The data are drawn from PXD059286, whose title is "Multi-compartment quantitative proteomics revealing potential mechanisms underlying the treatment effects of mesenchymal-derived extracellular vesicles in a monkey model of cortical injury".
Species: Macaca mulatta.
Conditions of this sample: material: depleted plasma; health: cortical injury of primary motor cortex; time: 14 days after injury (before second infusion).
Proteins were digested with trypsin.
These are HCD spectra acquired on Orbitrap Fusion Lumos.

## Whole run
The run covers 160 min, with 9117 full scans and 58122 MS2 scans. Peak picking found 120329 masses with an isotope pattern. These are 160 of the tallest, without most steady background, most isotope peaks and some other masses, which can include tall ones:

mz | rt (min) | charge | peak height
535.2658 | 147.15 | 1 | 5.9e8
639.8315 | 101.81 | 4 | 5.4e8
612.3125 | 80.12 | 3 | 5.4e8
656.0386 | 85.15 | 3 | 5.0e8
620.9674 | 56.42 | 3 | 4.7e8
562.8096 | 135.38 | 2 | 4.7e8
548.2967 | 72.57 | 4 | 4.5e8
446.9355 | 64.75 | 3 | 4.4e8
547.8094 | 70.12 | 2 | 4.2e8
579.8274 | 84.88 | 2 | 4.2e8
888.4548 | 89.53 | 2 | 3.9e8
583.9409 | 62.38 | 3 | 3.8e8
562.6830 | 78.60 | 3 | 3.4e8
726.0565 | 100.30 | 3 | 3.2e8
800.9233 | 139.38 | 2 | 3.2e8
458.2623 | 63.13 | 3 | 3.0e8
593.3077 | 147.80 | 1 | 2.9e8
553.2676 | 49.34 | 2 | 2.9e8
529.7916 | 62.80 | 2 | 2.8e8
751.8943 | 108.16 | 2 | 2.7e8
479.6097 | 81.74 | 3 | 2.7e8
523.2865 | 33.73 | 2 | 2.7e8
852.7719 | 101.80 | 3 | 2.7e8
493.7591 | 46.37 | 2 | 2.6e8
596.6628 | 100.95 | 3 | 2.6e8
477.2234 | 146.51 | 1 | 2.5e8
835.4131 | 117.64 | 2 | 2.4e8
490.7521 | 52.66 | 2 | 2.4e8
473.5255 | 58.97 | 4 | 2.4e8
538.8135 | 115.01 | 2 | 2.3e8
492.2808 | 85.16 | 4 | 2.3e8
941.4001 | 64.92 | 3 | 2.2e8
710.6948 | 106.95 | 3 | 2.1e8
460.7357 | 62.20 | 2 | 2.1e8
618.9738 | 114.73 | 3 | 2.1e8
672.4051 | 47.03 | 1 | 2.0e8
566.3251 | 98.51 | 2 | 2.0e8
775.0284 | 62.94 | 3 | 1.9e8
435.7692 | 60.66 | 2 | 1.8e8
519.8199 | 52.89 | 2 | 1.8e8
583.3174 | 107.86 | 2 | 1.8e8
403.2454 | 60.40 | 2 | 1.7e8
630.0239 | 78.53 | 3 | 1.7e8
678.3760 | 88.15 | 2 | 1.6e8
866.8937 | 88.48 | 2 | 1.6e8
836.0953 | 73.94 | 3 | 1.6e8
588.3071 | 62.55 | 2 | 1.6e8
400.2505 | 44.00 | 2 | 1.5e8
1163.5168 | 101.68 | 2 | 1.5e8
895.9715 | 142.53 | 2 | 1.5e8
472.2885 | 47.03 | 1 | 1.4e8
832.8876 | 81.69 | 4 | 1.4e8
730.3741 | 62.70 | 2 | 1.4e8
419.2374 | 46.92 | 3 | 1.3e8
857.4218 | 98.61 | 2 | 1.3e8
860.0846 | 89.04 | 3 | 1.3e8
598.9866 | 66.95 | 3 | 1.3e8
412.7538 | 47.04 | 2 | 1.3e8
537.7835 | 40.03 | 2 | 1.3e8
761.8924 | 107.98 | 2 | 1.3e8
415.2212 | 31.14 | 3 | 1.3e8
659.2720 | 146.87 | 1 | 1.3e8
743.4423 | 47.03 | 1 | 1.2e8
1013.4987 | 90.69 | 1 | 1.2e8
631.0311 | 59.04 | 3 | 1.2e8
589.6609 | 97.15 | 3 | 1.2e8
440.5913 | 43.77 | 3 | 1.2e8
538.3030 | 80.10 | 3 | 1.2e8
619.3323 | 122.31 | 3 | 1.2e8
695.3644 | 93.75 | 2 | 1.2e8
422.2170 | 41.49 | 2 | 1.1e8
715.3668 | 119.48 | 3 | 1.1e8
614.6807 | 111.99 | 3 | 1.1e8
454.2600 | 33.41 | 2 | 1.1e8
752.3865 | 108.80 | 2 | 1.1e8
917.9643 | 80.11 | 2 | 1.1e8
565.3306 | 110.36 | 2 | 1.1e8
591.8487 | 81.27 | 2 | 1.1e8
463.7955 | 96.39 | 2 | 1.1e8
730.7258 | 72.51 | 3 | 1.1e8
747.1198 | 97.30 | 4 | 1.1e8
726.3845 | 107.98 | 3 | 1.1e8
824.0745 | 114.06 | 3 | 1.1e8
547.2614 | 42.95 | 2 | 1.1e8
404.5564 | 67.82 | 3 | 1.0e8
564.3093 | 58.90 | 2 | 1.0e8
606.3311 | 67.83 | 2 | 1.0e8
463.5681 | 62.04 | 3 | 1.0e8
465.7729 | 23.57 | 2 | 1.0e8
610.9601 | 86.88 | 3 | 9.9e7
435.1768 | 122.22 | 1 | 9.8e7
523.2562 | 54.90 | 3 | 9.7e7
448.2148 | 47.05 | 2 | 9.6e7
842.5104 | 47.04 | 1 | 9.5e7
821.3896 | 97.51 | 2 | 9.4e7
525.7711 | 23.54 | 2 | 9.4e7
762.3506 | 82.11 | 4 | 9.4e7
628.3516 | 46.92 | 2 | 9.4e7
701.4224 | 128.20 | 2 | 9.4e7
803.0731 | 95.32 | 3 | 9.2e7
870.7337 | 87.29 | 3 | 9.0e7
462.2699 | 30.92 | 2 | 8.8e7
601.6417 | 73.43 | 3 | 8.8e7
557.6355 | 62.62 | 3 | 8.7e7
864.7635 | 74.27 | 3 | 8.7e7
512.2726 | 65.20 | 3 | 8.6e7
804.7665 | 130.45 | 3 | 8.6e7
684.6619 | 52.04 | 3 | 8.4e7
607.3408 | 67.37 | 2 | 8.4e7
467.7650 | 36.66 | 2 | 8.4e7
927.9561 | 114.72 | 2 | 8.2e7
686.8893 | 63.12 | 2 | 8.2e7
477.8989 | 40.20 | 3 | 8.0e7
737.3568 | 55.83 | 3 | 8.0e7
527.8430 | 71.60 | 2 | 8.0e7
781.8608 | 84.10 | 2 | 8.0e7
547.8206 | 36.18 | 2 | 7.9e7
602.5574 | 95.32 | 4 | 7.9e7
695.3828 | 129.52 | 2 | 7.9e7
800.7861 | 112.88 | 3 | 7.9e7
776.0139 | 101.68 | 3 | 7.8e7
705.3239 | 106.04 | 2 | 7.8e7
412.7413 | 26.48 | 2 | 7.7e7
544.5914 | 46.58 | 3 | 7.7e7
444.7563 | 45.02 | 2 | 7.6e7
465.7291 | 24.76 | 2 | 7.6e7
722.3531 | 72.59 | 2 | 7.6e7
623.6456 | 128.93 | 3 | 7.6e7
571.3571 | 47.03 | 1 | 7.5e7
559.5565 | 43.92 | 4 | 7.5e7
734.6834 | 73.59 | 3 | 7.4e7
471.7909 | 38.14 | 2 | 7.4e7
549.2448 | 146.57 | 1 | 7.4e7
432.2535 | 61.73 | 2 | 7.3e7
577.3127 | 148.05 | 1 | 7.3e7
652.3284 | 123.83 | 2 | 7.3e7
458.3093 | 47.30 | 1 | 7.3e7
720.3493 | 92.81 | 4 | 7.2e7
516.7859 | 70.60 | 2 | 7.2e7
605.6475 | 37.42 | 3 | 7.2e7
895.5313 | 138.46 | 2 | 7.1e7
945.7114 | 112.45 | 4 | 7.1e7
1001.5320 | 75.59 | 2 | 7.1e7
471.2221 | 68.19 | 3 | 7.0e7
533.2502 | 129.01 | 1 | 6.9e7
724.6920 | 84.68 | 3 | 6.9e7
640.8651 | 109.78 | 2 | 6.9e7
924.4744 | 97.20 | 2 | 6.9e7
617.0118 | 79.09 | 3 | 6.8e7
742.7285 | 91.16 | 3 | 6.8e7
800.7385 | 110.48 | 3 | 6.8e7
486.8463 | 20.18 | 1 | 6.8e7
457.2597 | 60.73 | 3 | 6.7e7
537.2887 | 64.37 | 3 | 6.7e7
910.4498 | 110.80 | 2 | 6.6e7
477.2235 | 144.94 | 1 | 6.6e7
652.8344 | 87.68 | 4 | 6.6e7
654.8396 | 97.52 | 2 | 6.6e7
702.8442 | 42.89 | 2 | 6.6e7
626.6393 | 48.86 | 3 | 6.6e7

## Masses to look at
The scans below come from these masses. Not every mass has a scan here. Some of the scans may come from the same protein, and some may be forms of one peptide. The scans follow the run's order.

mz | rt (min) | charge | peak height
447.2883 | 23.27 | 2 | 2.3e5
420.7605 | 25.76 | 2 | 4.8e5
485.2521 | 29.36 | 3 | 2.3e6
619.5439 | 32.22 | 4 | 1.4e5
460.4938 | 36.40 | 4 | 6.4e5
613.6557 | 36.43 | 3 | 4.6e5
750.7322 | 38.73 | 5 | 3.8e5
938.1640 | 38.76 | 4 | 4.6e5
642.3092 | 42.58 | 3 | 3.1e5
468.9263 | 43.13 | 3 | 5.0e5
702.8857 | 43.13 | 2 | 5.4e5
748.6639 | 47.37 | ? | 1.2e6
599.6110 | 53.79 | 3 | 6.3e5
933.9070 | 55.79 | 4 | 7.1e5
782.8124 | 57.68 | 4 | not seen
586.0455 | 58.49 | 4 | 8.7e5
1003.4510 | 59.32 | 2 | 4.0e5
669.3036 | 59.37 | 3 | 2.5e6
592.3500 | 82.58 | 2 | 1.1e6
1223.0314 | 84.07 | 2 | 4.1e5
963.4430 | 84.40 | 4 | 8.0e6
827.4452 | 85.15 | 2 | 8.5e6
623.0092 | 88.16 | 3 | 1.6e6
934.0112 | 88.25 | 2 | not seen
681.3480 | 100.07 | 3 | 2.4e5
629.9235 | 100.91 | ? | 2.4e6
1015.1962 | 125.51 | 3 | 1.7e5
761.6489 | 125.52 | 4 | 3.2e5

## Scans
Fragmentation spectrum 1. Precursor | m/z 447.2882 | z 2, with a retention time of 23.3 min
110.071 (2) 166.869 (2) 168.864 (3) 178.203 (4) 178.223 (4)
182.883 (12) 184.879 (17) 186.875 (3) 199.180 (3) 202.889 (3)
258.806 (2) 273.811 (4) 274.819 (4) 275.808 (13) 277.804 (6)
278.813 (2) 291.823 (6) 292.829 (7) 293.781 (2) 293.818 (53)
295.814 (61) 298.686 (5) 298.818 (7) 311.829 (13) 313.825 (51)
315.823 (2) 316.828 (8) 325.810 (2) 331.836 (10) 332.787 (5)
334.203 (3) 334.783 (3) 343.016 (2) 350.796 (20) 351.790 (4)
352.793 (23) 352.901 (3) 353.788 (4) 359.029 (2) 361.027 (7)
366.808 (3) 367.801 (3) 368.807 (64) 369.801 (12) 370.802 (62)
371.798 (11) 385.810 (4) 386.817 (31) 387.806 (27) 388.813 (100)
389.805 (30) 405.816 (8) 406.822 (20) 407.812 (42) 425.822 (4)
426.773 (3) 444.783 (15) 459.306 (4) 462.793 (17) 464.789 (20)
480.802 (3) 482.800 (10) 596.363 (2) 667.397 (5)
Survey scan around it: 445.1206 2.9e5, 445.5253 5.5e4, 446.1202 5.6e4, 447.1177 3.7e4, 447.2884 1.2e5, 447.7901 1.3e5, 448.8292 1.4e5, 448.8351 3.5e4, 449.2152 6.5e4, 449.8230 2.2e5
Candidate peptides: {"LLAHKVGR": "90%"}
Annotation:
* 110.071 = imm H
* 199.180 = a2
* 298.686 = y5(2+)
* 334.203 = y6(2+)
* 459.306 = y4
* 596.363 = y5
* 667.397 = y6

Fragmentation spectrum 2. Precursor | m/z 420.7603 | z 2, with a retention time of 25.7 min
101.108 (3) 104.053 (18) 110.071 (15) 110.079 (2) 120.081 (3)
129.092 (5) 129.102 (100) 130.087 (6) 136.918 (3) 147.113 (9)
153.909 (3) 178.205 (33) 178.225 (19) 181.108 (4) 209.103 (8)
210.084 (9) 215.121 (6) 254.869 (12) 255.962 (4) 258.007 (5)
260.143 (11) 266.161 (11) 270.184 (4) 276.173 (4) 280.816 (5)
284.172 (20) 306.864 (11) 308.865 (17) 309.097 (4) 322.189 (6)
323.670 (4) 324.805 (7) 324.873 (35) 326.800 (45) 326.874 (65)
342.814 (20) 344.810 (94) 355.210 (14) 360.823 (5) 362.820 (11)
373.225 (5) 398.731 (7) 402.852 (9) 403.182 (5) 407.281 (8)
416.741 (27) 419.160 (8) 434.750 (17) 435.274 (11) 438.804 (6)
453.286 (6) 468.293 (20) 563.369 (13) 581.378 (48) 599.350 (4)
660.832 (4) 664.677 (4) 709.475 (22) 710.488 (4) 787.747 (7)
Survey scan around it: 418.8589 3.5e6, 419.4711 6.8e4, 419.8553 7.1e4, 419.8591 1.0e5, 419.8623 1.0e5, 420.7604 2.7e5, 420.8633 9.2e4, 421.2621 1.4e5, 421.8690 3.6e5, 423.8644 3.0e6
Candidate peptides: {"MKLLAHK": "99%"}
Annotation:
* 101.108 = imm K
* 104.053 = imm M
* 110.071 = imm H
* 129.102 = y1-H2O
* 130.087 = y1-NH3
* 147.113 = y1
* 260.143 = b2
* 266.161 = y2-H2O
* 284.172 = y2
* 322.189 = int LAH
* 355.210 = y3
* 373.225 = b3
* 435.274 = int LLAH
* 468.293 = y4
* 581.378 = y5
* 709.475 = y6

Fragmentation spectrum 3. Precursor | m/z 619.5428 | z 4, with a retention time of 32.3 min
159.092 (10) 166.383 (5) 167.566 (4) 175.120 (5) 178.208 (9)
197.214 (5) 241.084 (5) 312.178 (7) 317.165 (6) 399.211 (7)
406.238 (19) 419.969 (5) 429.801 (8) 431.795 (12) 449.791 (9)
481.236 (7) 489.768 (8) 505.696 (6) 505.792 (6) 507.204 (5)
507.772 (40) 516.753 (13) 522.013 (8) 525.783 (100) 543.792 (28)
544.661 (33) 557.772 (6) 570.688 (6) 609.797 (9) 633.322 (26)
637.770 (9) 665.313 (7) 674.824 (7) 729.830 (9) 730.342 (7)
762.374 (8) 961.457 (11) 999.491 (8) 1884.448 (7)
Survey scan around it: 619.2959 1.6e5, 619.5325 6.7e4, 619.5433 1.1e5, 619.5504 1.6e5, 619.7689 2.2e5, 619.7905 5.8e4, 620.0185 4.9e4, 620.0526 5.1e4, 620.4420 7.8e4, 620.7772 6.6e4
Candidate peptides: no confident match

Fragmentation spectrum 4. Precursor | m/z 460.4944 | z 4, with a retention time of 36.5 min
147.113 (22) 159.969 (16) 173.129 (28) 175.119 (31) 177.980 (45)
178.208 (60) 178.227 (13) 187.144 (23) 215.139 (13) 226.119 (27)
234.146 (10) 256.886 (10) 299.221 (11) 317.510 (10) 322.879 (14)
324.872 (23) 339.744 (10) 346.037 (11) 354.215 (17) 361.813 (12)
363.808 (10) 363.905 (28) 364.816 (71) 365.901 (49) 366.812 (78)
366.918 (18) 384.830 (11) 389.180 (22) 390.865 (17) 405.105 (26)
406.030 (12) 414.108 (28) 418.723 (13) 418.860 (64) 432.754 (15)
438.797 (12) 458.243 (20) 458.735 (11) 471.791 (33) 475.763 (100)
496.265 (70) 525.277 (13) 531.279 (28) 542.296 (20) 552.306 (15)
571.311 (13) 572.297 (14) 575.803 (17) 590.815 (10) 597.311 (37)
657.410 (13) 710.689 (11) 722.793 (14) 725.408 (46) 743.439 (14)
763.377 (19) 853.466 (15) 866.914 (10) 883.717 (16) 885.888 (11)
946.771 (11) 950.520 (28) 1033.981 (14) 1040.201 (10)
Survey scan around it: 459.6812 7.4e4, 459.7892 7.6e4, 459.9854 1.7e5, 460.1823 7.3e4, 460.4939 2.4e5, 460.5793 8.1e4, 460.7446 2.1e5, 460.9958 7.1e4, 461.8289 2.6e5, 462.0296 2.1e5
Candidate peptides: {"LTVNNFAEPQKTPSHR": "99%"}
Annotation:
* 175.119 = y1
* 187.144 = a2
* 215.139 = b2
* 317.510 = y8(3+)
* 354.215 = int PQK
* 418.723 = y7-NH3(2+)
* 475.763 = y8(2+)
* 496.265 = y4
* 531.279 = y9-H2O(2+)
* 542.296 = b5
* 575.803 = y10(2+)
* 597.311 = y5
* 725.408 = y6
* 763.377 = y13(2+)
* 853.466 = y7
* 950.520 = y8

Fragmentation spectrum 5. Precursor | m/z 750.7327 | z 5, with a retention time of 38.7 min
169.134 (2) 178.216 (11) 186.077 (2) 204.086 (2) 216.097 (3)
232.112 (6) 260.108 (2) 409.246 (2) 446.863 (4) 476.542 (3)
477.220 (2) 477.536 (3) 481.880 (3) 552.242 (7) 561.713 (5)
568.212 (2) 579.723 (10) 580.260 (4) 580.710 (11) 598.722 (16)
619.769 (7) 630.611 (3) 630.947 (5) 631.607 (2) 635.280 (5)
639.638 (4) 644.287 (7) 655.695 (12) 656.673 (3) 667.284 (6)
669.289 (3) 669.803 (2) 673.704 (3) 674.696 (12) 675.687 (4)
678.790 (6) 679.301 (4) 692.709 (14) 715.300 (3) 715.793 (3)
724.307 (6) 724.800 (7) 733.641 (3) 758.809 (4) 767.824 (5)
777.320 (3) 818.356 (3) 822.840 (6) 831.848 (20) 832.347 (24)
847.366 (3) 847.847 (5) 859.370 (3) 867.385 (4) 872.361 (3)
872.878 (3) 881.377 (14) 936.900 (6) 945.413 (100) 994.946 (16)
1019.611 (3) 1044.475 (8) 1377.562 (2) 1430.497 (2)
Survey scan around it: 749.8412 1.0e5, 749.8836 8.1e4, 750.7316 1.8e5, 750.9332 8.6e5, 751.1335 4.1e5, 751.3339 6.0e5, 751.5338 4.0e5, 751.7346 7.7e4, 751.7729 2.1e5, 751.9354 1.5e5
Candidate peptides: {"C(+57.02)VC(+57.02)KHPYTGPSC(+57.02)SQVVPVC(+57.02)RPNPC(+57.02)QNSGTC(+57.02)SR": "90%"}
Annotation:
* 216.097 = int SQ
* 232.112 = a2
* 260.108 = b2
* 552.242 = b9(2+)
* 580.260 = y5
* 630.611 = y16(3+)
* 630.947 = y16(3+) isotope
* 635.280 = b11-H2O(2+)
* 644.287 = b11(2+)
* 667.284 = y6
* 715.300 = b12-H2O(2+)
* 715.793 = b12-NH3(2+)
* 724.307 = b12(2+)
* 758.809 = b13-H2O(2+)
* 767.824 = b13(2+)
* 822.840 = b14-H2O(2+)
* 831.848 = b14(2+)
* 832.347 = b14(2+) isotope
* 847.366 = y14(2+)
* 872.361 = b15-H2O(2+)
* 872.878 = b15-NH3(2+)
* 881.377 = b15(2+)
* 936.900 = y16-NH3(2+)
* 945.413 = b7
* 994.946 = y17(2+)
* 1044.475 = y18(2+)
* 1377.562 = y12

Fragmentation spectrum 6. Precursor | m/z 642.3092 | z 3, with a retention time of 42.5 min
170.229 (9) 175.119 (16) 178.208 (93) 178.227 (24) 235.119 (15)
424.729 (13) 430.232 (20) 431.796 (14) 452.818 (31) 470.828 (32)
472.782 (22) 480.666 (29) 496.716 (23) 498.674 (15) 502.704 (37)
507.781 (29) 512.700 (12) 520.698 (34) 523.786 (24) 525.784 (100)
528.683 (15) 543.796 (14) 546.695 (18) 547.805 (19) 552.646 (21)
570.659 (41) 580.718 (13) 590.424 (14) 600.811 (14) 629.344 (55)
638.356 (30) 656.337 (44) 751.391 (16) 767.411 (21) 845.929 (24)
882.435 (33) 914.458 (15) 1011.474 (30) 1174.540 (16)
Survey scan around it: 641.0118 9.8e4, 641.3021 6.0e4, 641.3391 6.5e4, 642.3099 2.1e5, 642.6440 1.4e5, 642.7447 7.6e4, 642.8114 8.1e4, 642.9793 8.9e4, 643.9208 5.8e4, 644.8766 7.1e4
Candidate peptides: {"KVMYTQYEDESFTKR": "90%"}
Annotation:
* 175.119 = y1
* 638.356 = y5
* 751.391 = b6
* 767.411 = y6
* 882.435 = y7
* 914.458 = b7
* 1011.474 = y8
* 1174.540 = y9

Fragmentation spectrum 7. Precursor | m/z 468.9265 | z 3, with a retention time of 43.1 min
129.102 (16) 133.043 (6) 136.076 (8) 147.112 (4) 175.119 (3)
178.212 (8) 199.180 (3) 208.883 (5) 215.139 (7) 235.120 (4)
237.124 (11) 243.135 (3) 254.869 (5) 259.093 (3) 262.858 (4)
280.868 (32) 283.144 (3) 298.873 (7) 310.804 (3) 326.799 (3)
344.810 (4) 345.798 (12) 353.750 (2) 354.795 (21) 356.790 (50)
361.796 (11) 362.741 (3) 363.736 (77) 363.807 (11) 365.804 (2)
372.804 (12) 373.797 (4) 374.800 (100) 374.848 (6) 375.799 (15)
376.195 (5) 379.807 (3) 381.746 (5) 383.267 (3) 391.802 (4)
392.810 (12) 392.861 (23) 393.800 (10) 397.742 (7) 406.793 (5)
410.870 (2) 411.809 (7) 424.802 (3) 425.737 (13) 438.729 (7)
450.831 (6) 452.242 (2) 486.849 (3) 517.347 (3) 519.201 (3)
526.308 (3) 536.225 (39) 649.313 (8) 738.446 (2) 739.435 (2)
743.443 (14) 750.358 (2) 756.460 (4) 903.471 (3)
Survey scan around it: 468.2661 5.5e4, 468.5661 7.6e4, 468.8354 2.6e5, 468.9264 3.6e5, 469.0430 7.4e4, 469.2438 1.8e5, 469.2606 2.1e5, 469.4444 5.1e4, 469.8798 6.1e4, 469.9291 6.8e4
Candidate peptides: {"VKLISNTLC(+57.02)NSR": "90%"}
Annotation:
* 133.043 = imm C(cam)
* 175.119 = y1
* 376.195 = y3
* 519.201 = y4-NH3
* 536.225 = y4
* 649.313 = y5
* 738.446 = b7-H2O
* 739.435 = b7-NH3
* 750.358 = y6
* 756.460 = b7

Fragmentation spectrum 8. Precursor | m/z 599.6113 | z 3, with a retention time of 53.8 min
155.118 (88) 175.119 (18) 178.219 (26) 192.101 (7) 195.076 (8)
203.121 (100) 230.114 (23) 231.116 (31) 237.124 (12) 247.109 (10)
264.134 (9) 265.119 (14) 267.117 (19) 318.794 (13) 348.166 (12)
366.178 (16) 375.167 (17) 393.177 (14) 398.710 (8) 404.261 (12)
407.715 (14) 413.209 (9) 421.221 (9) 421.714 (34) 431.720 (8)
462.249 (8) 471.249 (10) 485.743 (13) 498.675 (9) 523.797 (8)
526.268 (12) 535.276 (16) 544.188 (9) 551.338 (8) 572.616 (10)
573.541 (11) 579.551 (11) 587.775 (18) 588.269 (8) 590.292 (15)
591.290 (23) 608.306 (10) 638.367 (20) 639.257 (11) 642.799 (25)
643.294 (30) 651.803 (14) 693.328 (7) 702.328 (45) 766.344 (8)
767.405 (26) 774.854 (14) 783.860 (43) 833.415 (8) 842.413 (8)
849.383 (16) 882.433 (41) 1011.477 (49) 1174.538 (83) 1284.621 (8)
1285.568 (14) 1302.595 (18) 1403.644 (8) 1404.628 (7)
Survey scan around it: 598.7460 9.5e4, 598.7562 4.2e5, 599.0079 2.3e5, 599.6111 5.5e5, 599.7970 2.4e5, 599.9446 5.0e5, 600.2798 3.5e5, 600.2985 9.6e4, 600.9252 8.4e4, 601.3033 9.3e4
Relative to scan 6, this peptide measures about 128.09 Da lighter. Recurring here: scan 6's y1, y5, y6, y7, y8 and y9.
Candidate peptides: {"VMYTQYEDESFTKR": "99%"}
Annotation:
* 175.119 = y1
* 203.121 = a2
* 230.114 = int TQ
* 231.116 = b2
* 237.124 = int YT-CO
* 247.109 = int YT-H2O
* 265.119 = int YT
* 375.167 = int YTQ-H2O
* 393.177 = int YTQ
* 404.261 = y3
* 587.775 = y9(2+)
* 638.367 = y5
* 642.799 = y10-H2O(2+)
* 643.294 = y10-NH3(2+)
* 651.803 = y10(2+)
* 693.328 = y11-H2O(2+)
* 702.328 = y11(2+)
* 767.405 = y6
* 774.854 = y12-H2O(2+)
* 783.860 = y12(2+)
* 849.383 = y13(2+)
* 882.433 = y7
* 1011.477 = y8
* 1174.538 = y9
* 1285.568 = y10-NH3
* 1302.595 = y10
* 1403.644 = y11

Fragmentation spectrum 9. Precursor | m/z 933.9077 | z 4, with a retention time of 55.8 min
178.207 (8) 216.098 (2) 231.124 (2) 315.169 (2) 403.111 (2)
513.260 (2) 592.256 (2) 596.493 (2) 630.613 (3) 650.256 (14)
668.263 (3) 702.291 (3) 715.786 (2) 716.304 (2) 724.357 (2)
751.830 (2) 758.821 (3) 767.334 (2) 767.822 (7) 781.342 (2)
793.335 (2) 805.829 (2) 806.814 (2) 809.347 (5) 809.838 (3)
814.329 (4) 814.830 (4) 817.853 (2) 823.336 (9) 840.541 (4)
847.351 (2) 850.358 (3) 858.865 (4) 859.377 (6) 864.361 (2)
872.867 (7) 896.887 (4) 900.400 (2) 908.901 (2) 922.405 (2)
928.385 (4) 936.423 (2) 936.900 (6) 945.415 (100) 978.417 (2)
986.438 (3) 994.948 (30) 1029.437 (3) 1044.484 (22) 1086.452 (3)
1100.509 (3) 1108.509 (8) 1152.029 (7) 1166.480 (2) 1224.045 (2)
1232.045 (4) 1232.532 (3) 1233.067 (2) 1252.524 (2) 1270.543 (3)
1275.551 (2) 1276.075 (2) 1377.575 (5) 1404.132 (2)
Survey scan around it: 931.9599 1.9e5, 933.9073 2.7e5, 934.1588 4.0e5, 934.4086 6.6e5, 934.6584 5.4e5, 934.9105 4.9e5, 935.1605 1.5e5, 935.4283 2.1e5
Against scan 5, this peptide measures about 17.03 Da lighter. The peaks in common include that scan's y12, y14(2+), y16(3+), y17(2+) and y18(2+). Shifted by that mass, divided by the ion's charge: scan 5's b7 to 928.385, b12(2+) to 715.786, b14(2+) to 823.336, b15(2+) to 872.867.
Candidate peptides: {"C(+39.99)VC(+57.02)KHPYTGPSC(+57.02)SQVVPVC(+57.02)RPNPC(+57.02)QNSGTC(+57.02)SR": "70%"}
Annotation:
* 216.098 = int SQ
* 315.169 = int SQV
* 403.111 = b3
* 513.260 = int PVC(+57.02)R
* 592.256 = b10(2+)
* 630.613 = y16(3+)
* 650.256 = b5-H2O
* 668.263 = b5
* 715.786 = b12(2+)
* 724.357 = int PVC(+57.02)RPN
* 758.821 = y13-NH3(2+)
* 767.334 = y13(2+)
* 814.329 = b14-H2O(2+)
* 814.830 = b14-NH3(2+)
* 823.336 = b14(2+)
* 847.351 = y14(2+)
* 864.361 = b15-NH3(2+)
* 872.867 = b15(2+)
* 896.887 = y15(2+)
* 922.405 = b16(2+)
* 928.385 = b7
* 936.423 = y16-H2O(2+)
* 936.900 = y16-NH3(2+)
* 945.415 = y16(2+)
* 986.438 = y17-NH3(2+)
* 994.948 = y17(2+)
* 1029.437 = b8
* 1044.484 = y18(2+)
* 1086.452 = b9
* 1108.509 = y19(2+)
* 1152.029 = y20(2+)
* 1166.480 = y10
* 1232.045 = y21(2+)
* 1252.524 = b11-H2O
* 1270.543 = b11
* 1275.551 = y22(2+)
* 1377.575 = y12

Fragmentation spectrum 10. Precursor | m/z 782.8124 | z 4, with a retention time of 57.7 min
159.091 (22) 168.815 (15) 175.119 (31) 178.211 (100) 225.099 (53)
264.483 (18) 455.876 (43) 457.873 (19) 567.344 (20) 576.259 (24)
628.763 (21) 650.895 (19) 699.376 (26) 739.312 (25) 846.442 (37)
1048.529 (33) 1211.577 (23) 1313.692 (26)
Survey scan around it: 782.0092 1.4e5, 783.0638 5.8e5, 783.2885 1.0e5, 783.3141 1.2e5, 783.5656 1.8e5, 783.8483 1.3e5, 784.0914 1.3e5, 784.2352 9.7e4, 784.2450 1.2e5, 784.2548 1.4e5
Candidate peptides: unknown

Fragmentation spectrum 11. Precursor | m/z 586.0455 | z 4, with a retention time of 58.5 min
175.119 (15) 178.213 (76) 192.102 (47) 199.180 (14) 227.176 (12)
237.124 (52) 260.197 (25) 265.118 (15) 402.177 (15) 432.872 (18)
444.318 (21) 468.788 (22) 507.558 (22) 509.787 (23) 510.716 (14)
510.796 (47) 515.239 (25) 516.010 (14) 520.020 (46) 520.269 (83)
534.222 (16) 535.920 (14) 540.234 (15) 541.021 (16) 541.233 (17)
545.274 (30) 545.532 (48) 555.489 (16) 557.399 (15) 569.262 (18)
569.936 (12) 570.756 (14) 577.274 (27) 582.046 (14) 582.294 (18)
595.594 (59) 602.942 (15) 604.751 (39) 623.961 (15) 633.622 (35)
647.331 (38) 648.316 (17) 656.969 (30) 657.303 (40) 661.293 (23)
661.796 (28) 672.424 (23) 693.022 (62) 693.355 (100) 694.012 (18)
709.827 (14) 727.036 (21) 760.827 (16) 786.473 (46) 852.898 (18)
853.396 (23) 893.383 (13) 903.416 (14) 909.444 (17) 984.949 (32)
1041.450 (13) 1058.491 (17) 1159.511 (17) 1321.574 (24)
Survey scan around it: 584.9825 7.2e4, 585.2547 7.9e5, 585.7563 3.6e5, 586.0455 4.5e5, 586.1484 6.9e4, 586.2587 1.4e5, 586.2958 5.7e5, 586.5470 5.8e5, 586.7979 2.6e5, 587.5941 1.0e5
Candidate peptides: {"YTHYNERDEIPHNDIALLK": "99%"}
Annotation:
* 237.124 = a2
* 260.197 = y2
* 265.118 = b2
* 402.177 = b3
* 444.318 = y4
* 510.796 = y9(2+)
* 520.020 = y17(4+)
* 520.269 = y17(4+) isotope
* 540.234 = b8(2+)
* 557.399 = y5
* 577.274 = int PHNDI
* 595.594 = b14(3+)
* 604.751 = b9(2+)
* 647.331 = y16(3+)
* 656.969 = b16(3+)
* 657.303 = b16(3+) isotope
* 661.293 = b10(2+)
* 661.796 = b10(2+) isotope
* 672.424 = y6
* 693.022 = y17(3+)
* 693.355 = y17(3+) isotope
* 709.827 = b11(2+)
* 786.473 = y7
* 984.949 = b16(2+)
* 1321.574 = b10

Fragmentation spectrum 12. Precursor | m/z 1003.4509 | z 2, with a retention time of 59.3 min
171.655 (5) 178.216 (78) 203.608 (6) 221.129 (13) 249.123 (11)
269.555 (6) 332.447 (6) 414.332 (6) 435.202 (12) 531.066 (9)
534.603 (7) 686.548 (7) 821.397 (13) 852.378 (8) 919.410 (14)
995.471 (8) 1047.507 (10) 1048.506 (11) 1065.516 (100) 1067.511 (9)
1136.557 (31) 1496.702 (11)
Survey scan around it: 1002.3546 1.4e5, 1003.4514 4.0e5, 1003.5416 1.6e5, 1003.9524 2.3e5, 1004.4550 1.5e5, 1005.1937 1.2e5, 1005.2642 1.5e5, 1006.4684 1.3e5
Candidate peptides: {"TFTC(+57.02)SC(+57.02)LAPFSGNKC(+57.02)QK": "90%"}
Annotation:
* 221.129 = a2
* 249.123 = b2
* 435.202 = y3
* 821.397 = y7
* 1047.507 = y9-H2O
* 1048.506 = y9-H2O isotope
* 1065.516 = y9
* 1136.557 = y10
* 1496.702 = y13

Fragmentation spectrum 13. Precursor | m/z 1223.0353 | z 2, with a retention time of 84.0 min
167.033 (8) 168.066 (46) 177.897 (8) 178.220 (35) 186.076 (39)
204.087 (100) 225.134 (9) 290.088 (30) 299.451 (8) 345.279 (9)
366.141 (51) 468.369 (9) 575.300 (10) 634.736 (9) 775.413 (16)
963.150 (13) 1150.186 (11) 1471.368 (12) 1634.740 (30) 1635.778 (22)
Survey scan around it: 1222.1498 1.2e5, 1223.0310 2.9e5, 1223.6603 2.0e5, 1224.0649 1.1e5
Candidate peptides: none found

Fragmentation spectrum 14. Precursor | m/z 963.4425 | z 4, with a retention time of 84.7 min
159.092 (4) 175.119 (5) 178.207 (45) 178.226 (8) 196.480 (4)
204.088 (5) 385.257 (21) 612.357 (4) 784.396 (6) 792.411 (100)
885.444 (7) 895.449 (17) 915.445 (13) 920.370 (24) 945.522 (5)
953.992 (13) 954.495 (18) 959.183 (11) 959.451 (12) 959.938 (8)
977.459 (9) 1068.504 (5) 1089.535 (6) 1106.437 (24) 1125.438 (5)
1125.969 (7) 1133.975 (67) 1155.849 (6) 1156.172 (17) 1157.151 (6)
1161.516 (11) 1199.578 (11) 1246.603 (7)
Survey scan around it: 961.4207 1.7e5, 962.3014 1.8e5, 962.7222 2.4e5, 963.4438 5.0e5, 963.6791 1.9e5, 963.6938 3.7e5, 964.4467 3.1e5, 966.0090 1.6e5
Candidate peptides: not identified

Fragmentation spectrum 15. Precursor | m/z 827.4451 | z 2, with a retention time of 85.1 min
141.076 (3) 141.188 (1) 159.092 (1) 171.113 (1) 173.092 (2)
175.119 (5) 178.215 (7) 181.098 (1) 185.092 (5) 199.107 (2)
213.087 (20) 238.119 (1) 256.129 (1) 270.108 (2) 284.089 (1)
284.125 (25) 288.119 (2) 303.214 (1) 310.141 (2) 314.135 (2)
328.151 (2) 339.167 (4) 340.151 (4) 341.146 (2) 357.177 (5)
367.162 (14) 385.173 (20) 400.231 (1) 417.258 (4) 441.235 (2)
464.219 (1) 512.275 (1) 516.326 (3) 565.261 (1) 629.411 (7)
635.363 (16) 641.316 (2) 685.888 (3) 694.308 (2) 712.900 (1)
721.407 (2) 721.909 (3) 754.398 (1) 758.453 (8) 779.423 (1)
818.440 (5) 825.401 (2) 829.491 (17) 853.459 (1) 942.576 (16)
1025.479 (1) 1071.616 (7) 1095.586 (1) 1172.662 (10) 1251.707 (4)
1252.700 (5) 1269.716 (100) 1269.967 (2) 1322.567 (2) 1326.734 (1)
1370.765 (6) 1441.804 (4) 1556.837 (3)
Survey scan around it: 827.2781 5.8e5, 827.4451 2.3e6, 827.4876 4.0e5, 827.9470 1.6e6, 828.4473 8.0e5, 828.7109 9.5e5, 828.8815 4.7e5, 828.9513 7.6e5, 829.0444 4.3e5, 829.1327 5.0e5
Candidate peptides: not identified

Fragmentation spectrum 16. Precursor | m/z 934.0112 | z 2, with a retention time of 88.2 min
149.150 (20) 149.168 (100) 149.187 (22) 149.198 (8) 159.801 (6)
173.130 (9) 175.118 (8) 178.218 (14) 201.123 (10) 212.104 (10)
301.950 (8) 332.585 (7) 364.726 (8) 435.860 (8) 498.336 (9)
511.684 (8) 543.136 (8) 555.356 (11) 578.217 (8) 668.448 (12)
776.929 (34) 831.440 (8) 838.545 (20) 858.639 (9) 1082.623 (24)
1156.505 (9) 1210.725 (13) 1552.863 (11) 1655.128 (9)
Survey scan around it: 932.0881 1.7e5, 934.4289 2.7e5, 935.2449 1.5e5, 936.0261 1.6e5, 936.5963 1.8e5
Candidate peptides: {"TVNPNMKEDGILGPIIR": "99%"}
Annotation:
* 173.130 = a2
* 175.118 = y1
* 201.123 = b2
* 498.336 = y4
* 555.356 = y5
* 668.448 = y6
* 776.929 = y14(2+)
* 838.545 = y8
* 1082.623 = y10
* 1210.725 = y11
* 1552.863 = y14

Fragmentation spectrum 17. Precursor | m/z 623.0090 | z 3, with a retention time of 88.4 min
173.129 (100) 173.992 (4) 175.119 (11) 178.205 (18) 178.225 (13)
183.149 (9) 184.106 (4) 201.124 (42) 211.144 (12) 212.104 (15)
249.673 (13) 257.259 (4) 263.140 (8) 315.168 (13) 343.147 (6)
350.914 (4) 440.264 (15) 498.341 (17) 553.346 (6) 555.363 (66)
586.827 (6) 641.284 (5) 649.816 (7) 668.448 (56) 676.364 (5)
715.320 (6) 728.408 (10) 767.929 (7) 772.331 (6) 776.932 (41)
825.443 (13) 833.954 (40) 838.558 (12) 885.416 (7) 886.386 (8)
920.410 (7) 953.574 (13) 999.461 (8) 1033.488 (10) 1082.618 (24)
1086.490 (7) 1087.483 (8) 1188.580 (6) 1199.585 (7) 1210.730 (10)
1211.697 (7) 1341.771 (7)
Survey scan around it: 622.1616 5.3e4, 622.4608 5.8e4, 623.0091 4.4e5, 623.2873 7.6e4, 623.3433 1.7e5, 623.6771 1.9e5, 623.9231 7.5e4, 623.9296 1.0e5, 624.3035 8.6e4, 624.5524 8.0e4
The same neutral mass as scan 16, at another charge and at about the same time. Recurring here: scan 16's y1, y4, y5, y6, y8, y10, y11 and y14(2+).
Candidate peptides: {"TVNPNMKEDGILGPIIR": "99%"}
Annotation:
* 173.129 = a2
* 175.119 = y1
* 183.149 = int PI-CO
* 201.124 = b2
* 211.144 = int PI
* 212.104 = int NP
* 249.673 = y4(2+)
* 315.168 = b3
* 343.147 = int PNM
* 498.341 = y4
* 555.363 = y5
* 668.448 = y6
* 728.408 = y13(2+)
* 767.929 = y14-H2O(2+)
* 776.932 = y14(2+)
* 825.443 = y15-NH3(2+)
* 833.954 = y15(2+)
* 838.558 = y8
* 953.574 = y9
* 1082.618 = y10
* 1086.490 = b10
* 1087.483 = b10 isotope
* 1199.585 = b11
* 1210.730 = y11
* 1341.771 = y12

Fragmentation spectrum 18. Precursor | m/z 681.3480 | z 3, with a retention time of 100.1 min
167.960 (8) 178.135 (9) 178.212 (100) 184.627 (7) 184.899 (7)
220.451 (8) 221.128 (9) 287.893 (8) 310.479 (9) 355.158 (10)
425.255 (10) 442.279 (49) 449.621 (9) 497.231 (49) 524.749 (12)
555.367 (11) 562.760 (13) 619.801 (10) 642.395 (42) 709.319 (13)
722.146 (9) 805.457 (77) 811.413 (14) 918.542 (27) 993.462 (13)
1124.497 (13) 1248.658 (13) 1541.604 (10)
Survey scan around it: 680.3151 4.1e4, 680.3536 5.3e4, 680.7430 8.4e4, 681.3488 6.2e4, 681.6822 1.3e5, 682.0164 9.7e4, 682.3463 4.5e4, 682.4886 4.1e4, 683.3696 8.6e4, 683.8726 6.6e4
Candidate peptides: {"SHEFHAINGMIYSLPGLR": "90%"}
Annotation:
* 355.158 = b6(2+)
* 425.255 = y4-NH3
* 442.279 = y4
* 497.231 = b9(2+)
* 555.367 = y5
* 562.760 = b10(2+)
* 642.395 = y6
* 709.319 = b6
* 805.457 = y7
* 918.542 = y8
* 993.462 = b9
* 1124.497 = b10

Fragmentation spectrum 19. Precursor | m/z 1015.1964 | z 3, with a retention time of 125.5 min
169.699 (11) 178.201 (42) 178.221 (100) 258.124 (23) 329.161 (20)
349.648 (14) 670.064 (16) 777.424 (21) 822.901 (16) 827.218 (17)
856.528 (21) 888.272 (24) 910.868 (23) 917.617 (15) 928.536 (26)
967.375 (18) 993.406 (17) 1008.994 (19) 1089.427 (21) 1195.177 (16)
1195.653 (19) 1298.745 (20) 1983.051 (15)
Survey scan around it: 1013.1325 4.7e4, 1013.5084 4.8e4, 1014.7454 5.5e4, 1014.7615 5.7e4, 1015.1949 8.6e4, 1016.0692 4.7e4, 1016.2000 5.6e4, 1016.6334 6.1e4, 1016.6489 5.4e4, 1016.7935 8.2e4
Candidate peptides: {"AWAYYSAVNPEKDIHSGLIGPLLIC(+57.02)QK": "60%"}
Annotation:
* 258.124 = b2
* 329.161 = b3
* 928.536 = y8
* 1298.745 = y12

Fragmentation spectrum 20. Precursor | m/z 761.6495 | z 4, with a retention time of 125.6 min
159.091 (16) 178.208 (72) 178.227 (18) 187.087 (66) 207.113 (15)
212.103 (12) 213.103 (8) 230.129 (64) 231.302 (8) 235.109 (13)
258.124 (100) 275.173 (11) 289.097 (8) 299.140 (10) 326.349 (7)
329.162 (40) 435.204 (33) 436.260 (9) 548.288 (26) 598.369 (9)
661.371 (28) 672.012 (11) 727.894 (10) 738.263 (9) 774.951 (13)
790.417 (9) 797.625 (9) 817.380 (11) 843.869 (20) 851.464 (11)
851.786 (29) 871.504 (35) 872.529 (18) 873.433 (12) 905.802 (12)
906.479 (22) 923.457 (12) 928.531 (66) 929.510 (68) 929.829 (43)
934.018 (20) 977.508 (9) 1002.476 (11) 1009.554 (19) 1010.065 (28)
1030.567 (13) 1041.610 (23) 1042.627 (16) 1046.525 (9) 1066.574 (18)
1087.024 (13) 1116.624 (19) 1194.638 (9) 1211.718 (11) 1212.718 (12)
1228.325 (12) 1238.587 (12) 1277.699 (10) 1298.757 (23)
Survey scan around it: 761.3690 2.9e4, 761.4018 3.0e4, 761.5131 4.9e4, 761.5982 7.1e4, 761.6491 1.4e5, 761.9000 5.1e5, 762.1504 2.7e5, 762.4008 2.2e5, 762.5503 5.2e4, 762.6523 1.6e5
Candidate peptides: {"AWAYYSAVNPEKDIHSGLIGPLLIC(+57.02)QK": "99%"}
Annotation:
* 159.091 = imm W
* 207.113 = int AY-CO
* 212.103 = int NP
* 230.129 = a2
* 235.109 = int AY
* 258.124 = b2
* 275.173 = y2
* 289.097 = int C(+57.02)Q
* 329.162 = b3
* 435.204 = y3
* 436.260 = y7(2+)
* 548.288 = y4
* 661.371 = y5
* 774.951 = y14(2+)
* 851.464 = y23(3+)
* 871.504 = y7
* 873.433 = b15(2+)
* 905.802 = y24(3+)
* 928.531 = y8
* 1009.554 = y18(2+)
* 1041.610 = y9
* 1066.574 = y19(2+)
* 1087.024 = b20(2+)
* 1211.718 = y11
* 1212.718 = y11 isotope
* 1298.757 = y12

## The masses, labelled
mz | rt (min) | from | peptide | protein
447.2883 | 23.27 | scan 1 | LLAHKVGR | Coagulation factor V (G7MFA4)
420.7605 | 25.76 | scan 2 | MKLLAHK | Coagulation factor V (G7MFA4)
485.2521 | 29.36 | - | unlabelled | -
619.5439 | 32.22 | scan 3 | unlabelled | -
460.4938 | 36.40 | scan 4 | LTVNNFAEPQKTPSHR | Coagulation factor V (G7MFA4)
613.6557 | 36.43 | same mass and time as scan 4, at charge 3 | LTVNNFAEPQKTPSHR | Coagulation factor V (G7MFA4)
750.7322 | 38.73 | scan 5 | C(+57.02)VC(+57.02)KHPYTGPSC(+57.02)SQVVPVC(+57.02)RPNPC(+57.02)QNSGTC(+57.02)SR | HABP2
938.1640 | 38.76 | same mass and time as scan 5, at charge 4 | C(+57.02)VC(+57.02)KHPYTGPSC(+57.02)SQVVPVC(+57.02)RPNPC(+57.02)QNSGTC(+57.02)SR | HABP2
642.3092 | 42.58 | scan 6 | KVMYTQYEDESFTKR | Coagulation factor V (G7MFA4)
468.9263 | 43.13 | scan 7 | VKLISNTLC(+57.02)NSR | HABP2
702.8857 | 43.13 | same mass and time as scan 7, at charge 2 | VKLISNTLC(+57.02)NSR | HABP2
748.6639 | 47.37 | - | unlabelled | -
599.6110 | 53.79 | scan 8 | VMYTQYEDESFTKR | Coagulation factor V (G7MFA4)
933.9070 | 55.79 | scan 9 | C(+39.99)VC(+57.02)KHPYTGPSC(+57.02)SQVVPVC(+57.02)RPNPC(+57.02)QNSGTC(+57.02)SR (uncertain) | HABP2, if the peptide is right
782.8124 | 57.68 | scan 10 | unlabelled | -
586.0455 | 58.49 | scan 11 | YTHYNERDEIPHNDIALLK | HABP2
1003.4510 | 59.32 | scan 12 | TFTC(+57.02)SC(+57.02)LAPFSGNKC(+57.02)QK | HABP2
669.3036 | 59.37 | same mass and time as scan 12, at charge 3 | TFTC(+57.02)SC(+57.02)LAPFSGNKC(+57.02)QK | HABP2
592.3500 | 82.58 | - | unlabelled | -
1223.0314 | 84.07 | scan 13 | unlabelled | -
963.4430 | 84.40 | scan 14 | unlabelled | -
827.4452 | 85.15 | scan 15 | unlabelled | -
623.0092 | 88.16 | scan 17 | TVNPNMKEDGILGPIIR | Coagulation factor V (G7MFA4)
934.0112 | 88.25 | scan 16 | TVNPNMKEDGILGPIIR | Coagulation factor V (G7MFA4)
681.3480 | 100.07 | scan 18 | SHEFHAINGMIYSLPGLR | Coagulation factor V (G7MFA4)
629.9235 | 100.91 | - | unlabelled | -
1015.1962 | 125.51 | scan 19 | AWAYYSAVNPEKDIHSGLIGPLLIC(+57.02)QK (uncertain) | Coagulation factor V (G7MFA4), if the peptide is right
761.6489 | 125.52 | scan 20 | AWAYYSAVNPEKDIHSGLIGPLLIC(+57.02)QK | Coagulation factor V (G7MFA4)

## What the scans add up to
- Scans 1, 2, 4, 6, 8, 16, 17, 18 and 20: 8 peptides of Coagulation factor V (EGK_01948, G7MFA4). These scans cover residues 393-424, 791-806, 888-897, 1698-1724 and 1773-1790 of its 2195 residues. Scan 19 may belong here too.
- Scans 5, 7, 11 and 12: 4 peptides of Factor VII-activating protease (HABP2, F7DAC5). These scans cover residues 94-110, 136-167, 398-416 and 469-480 of its 560 residues. Scan 9 may belong here too.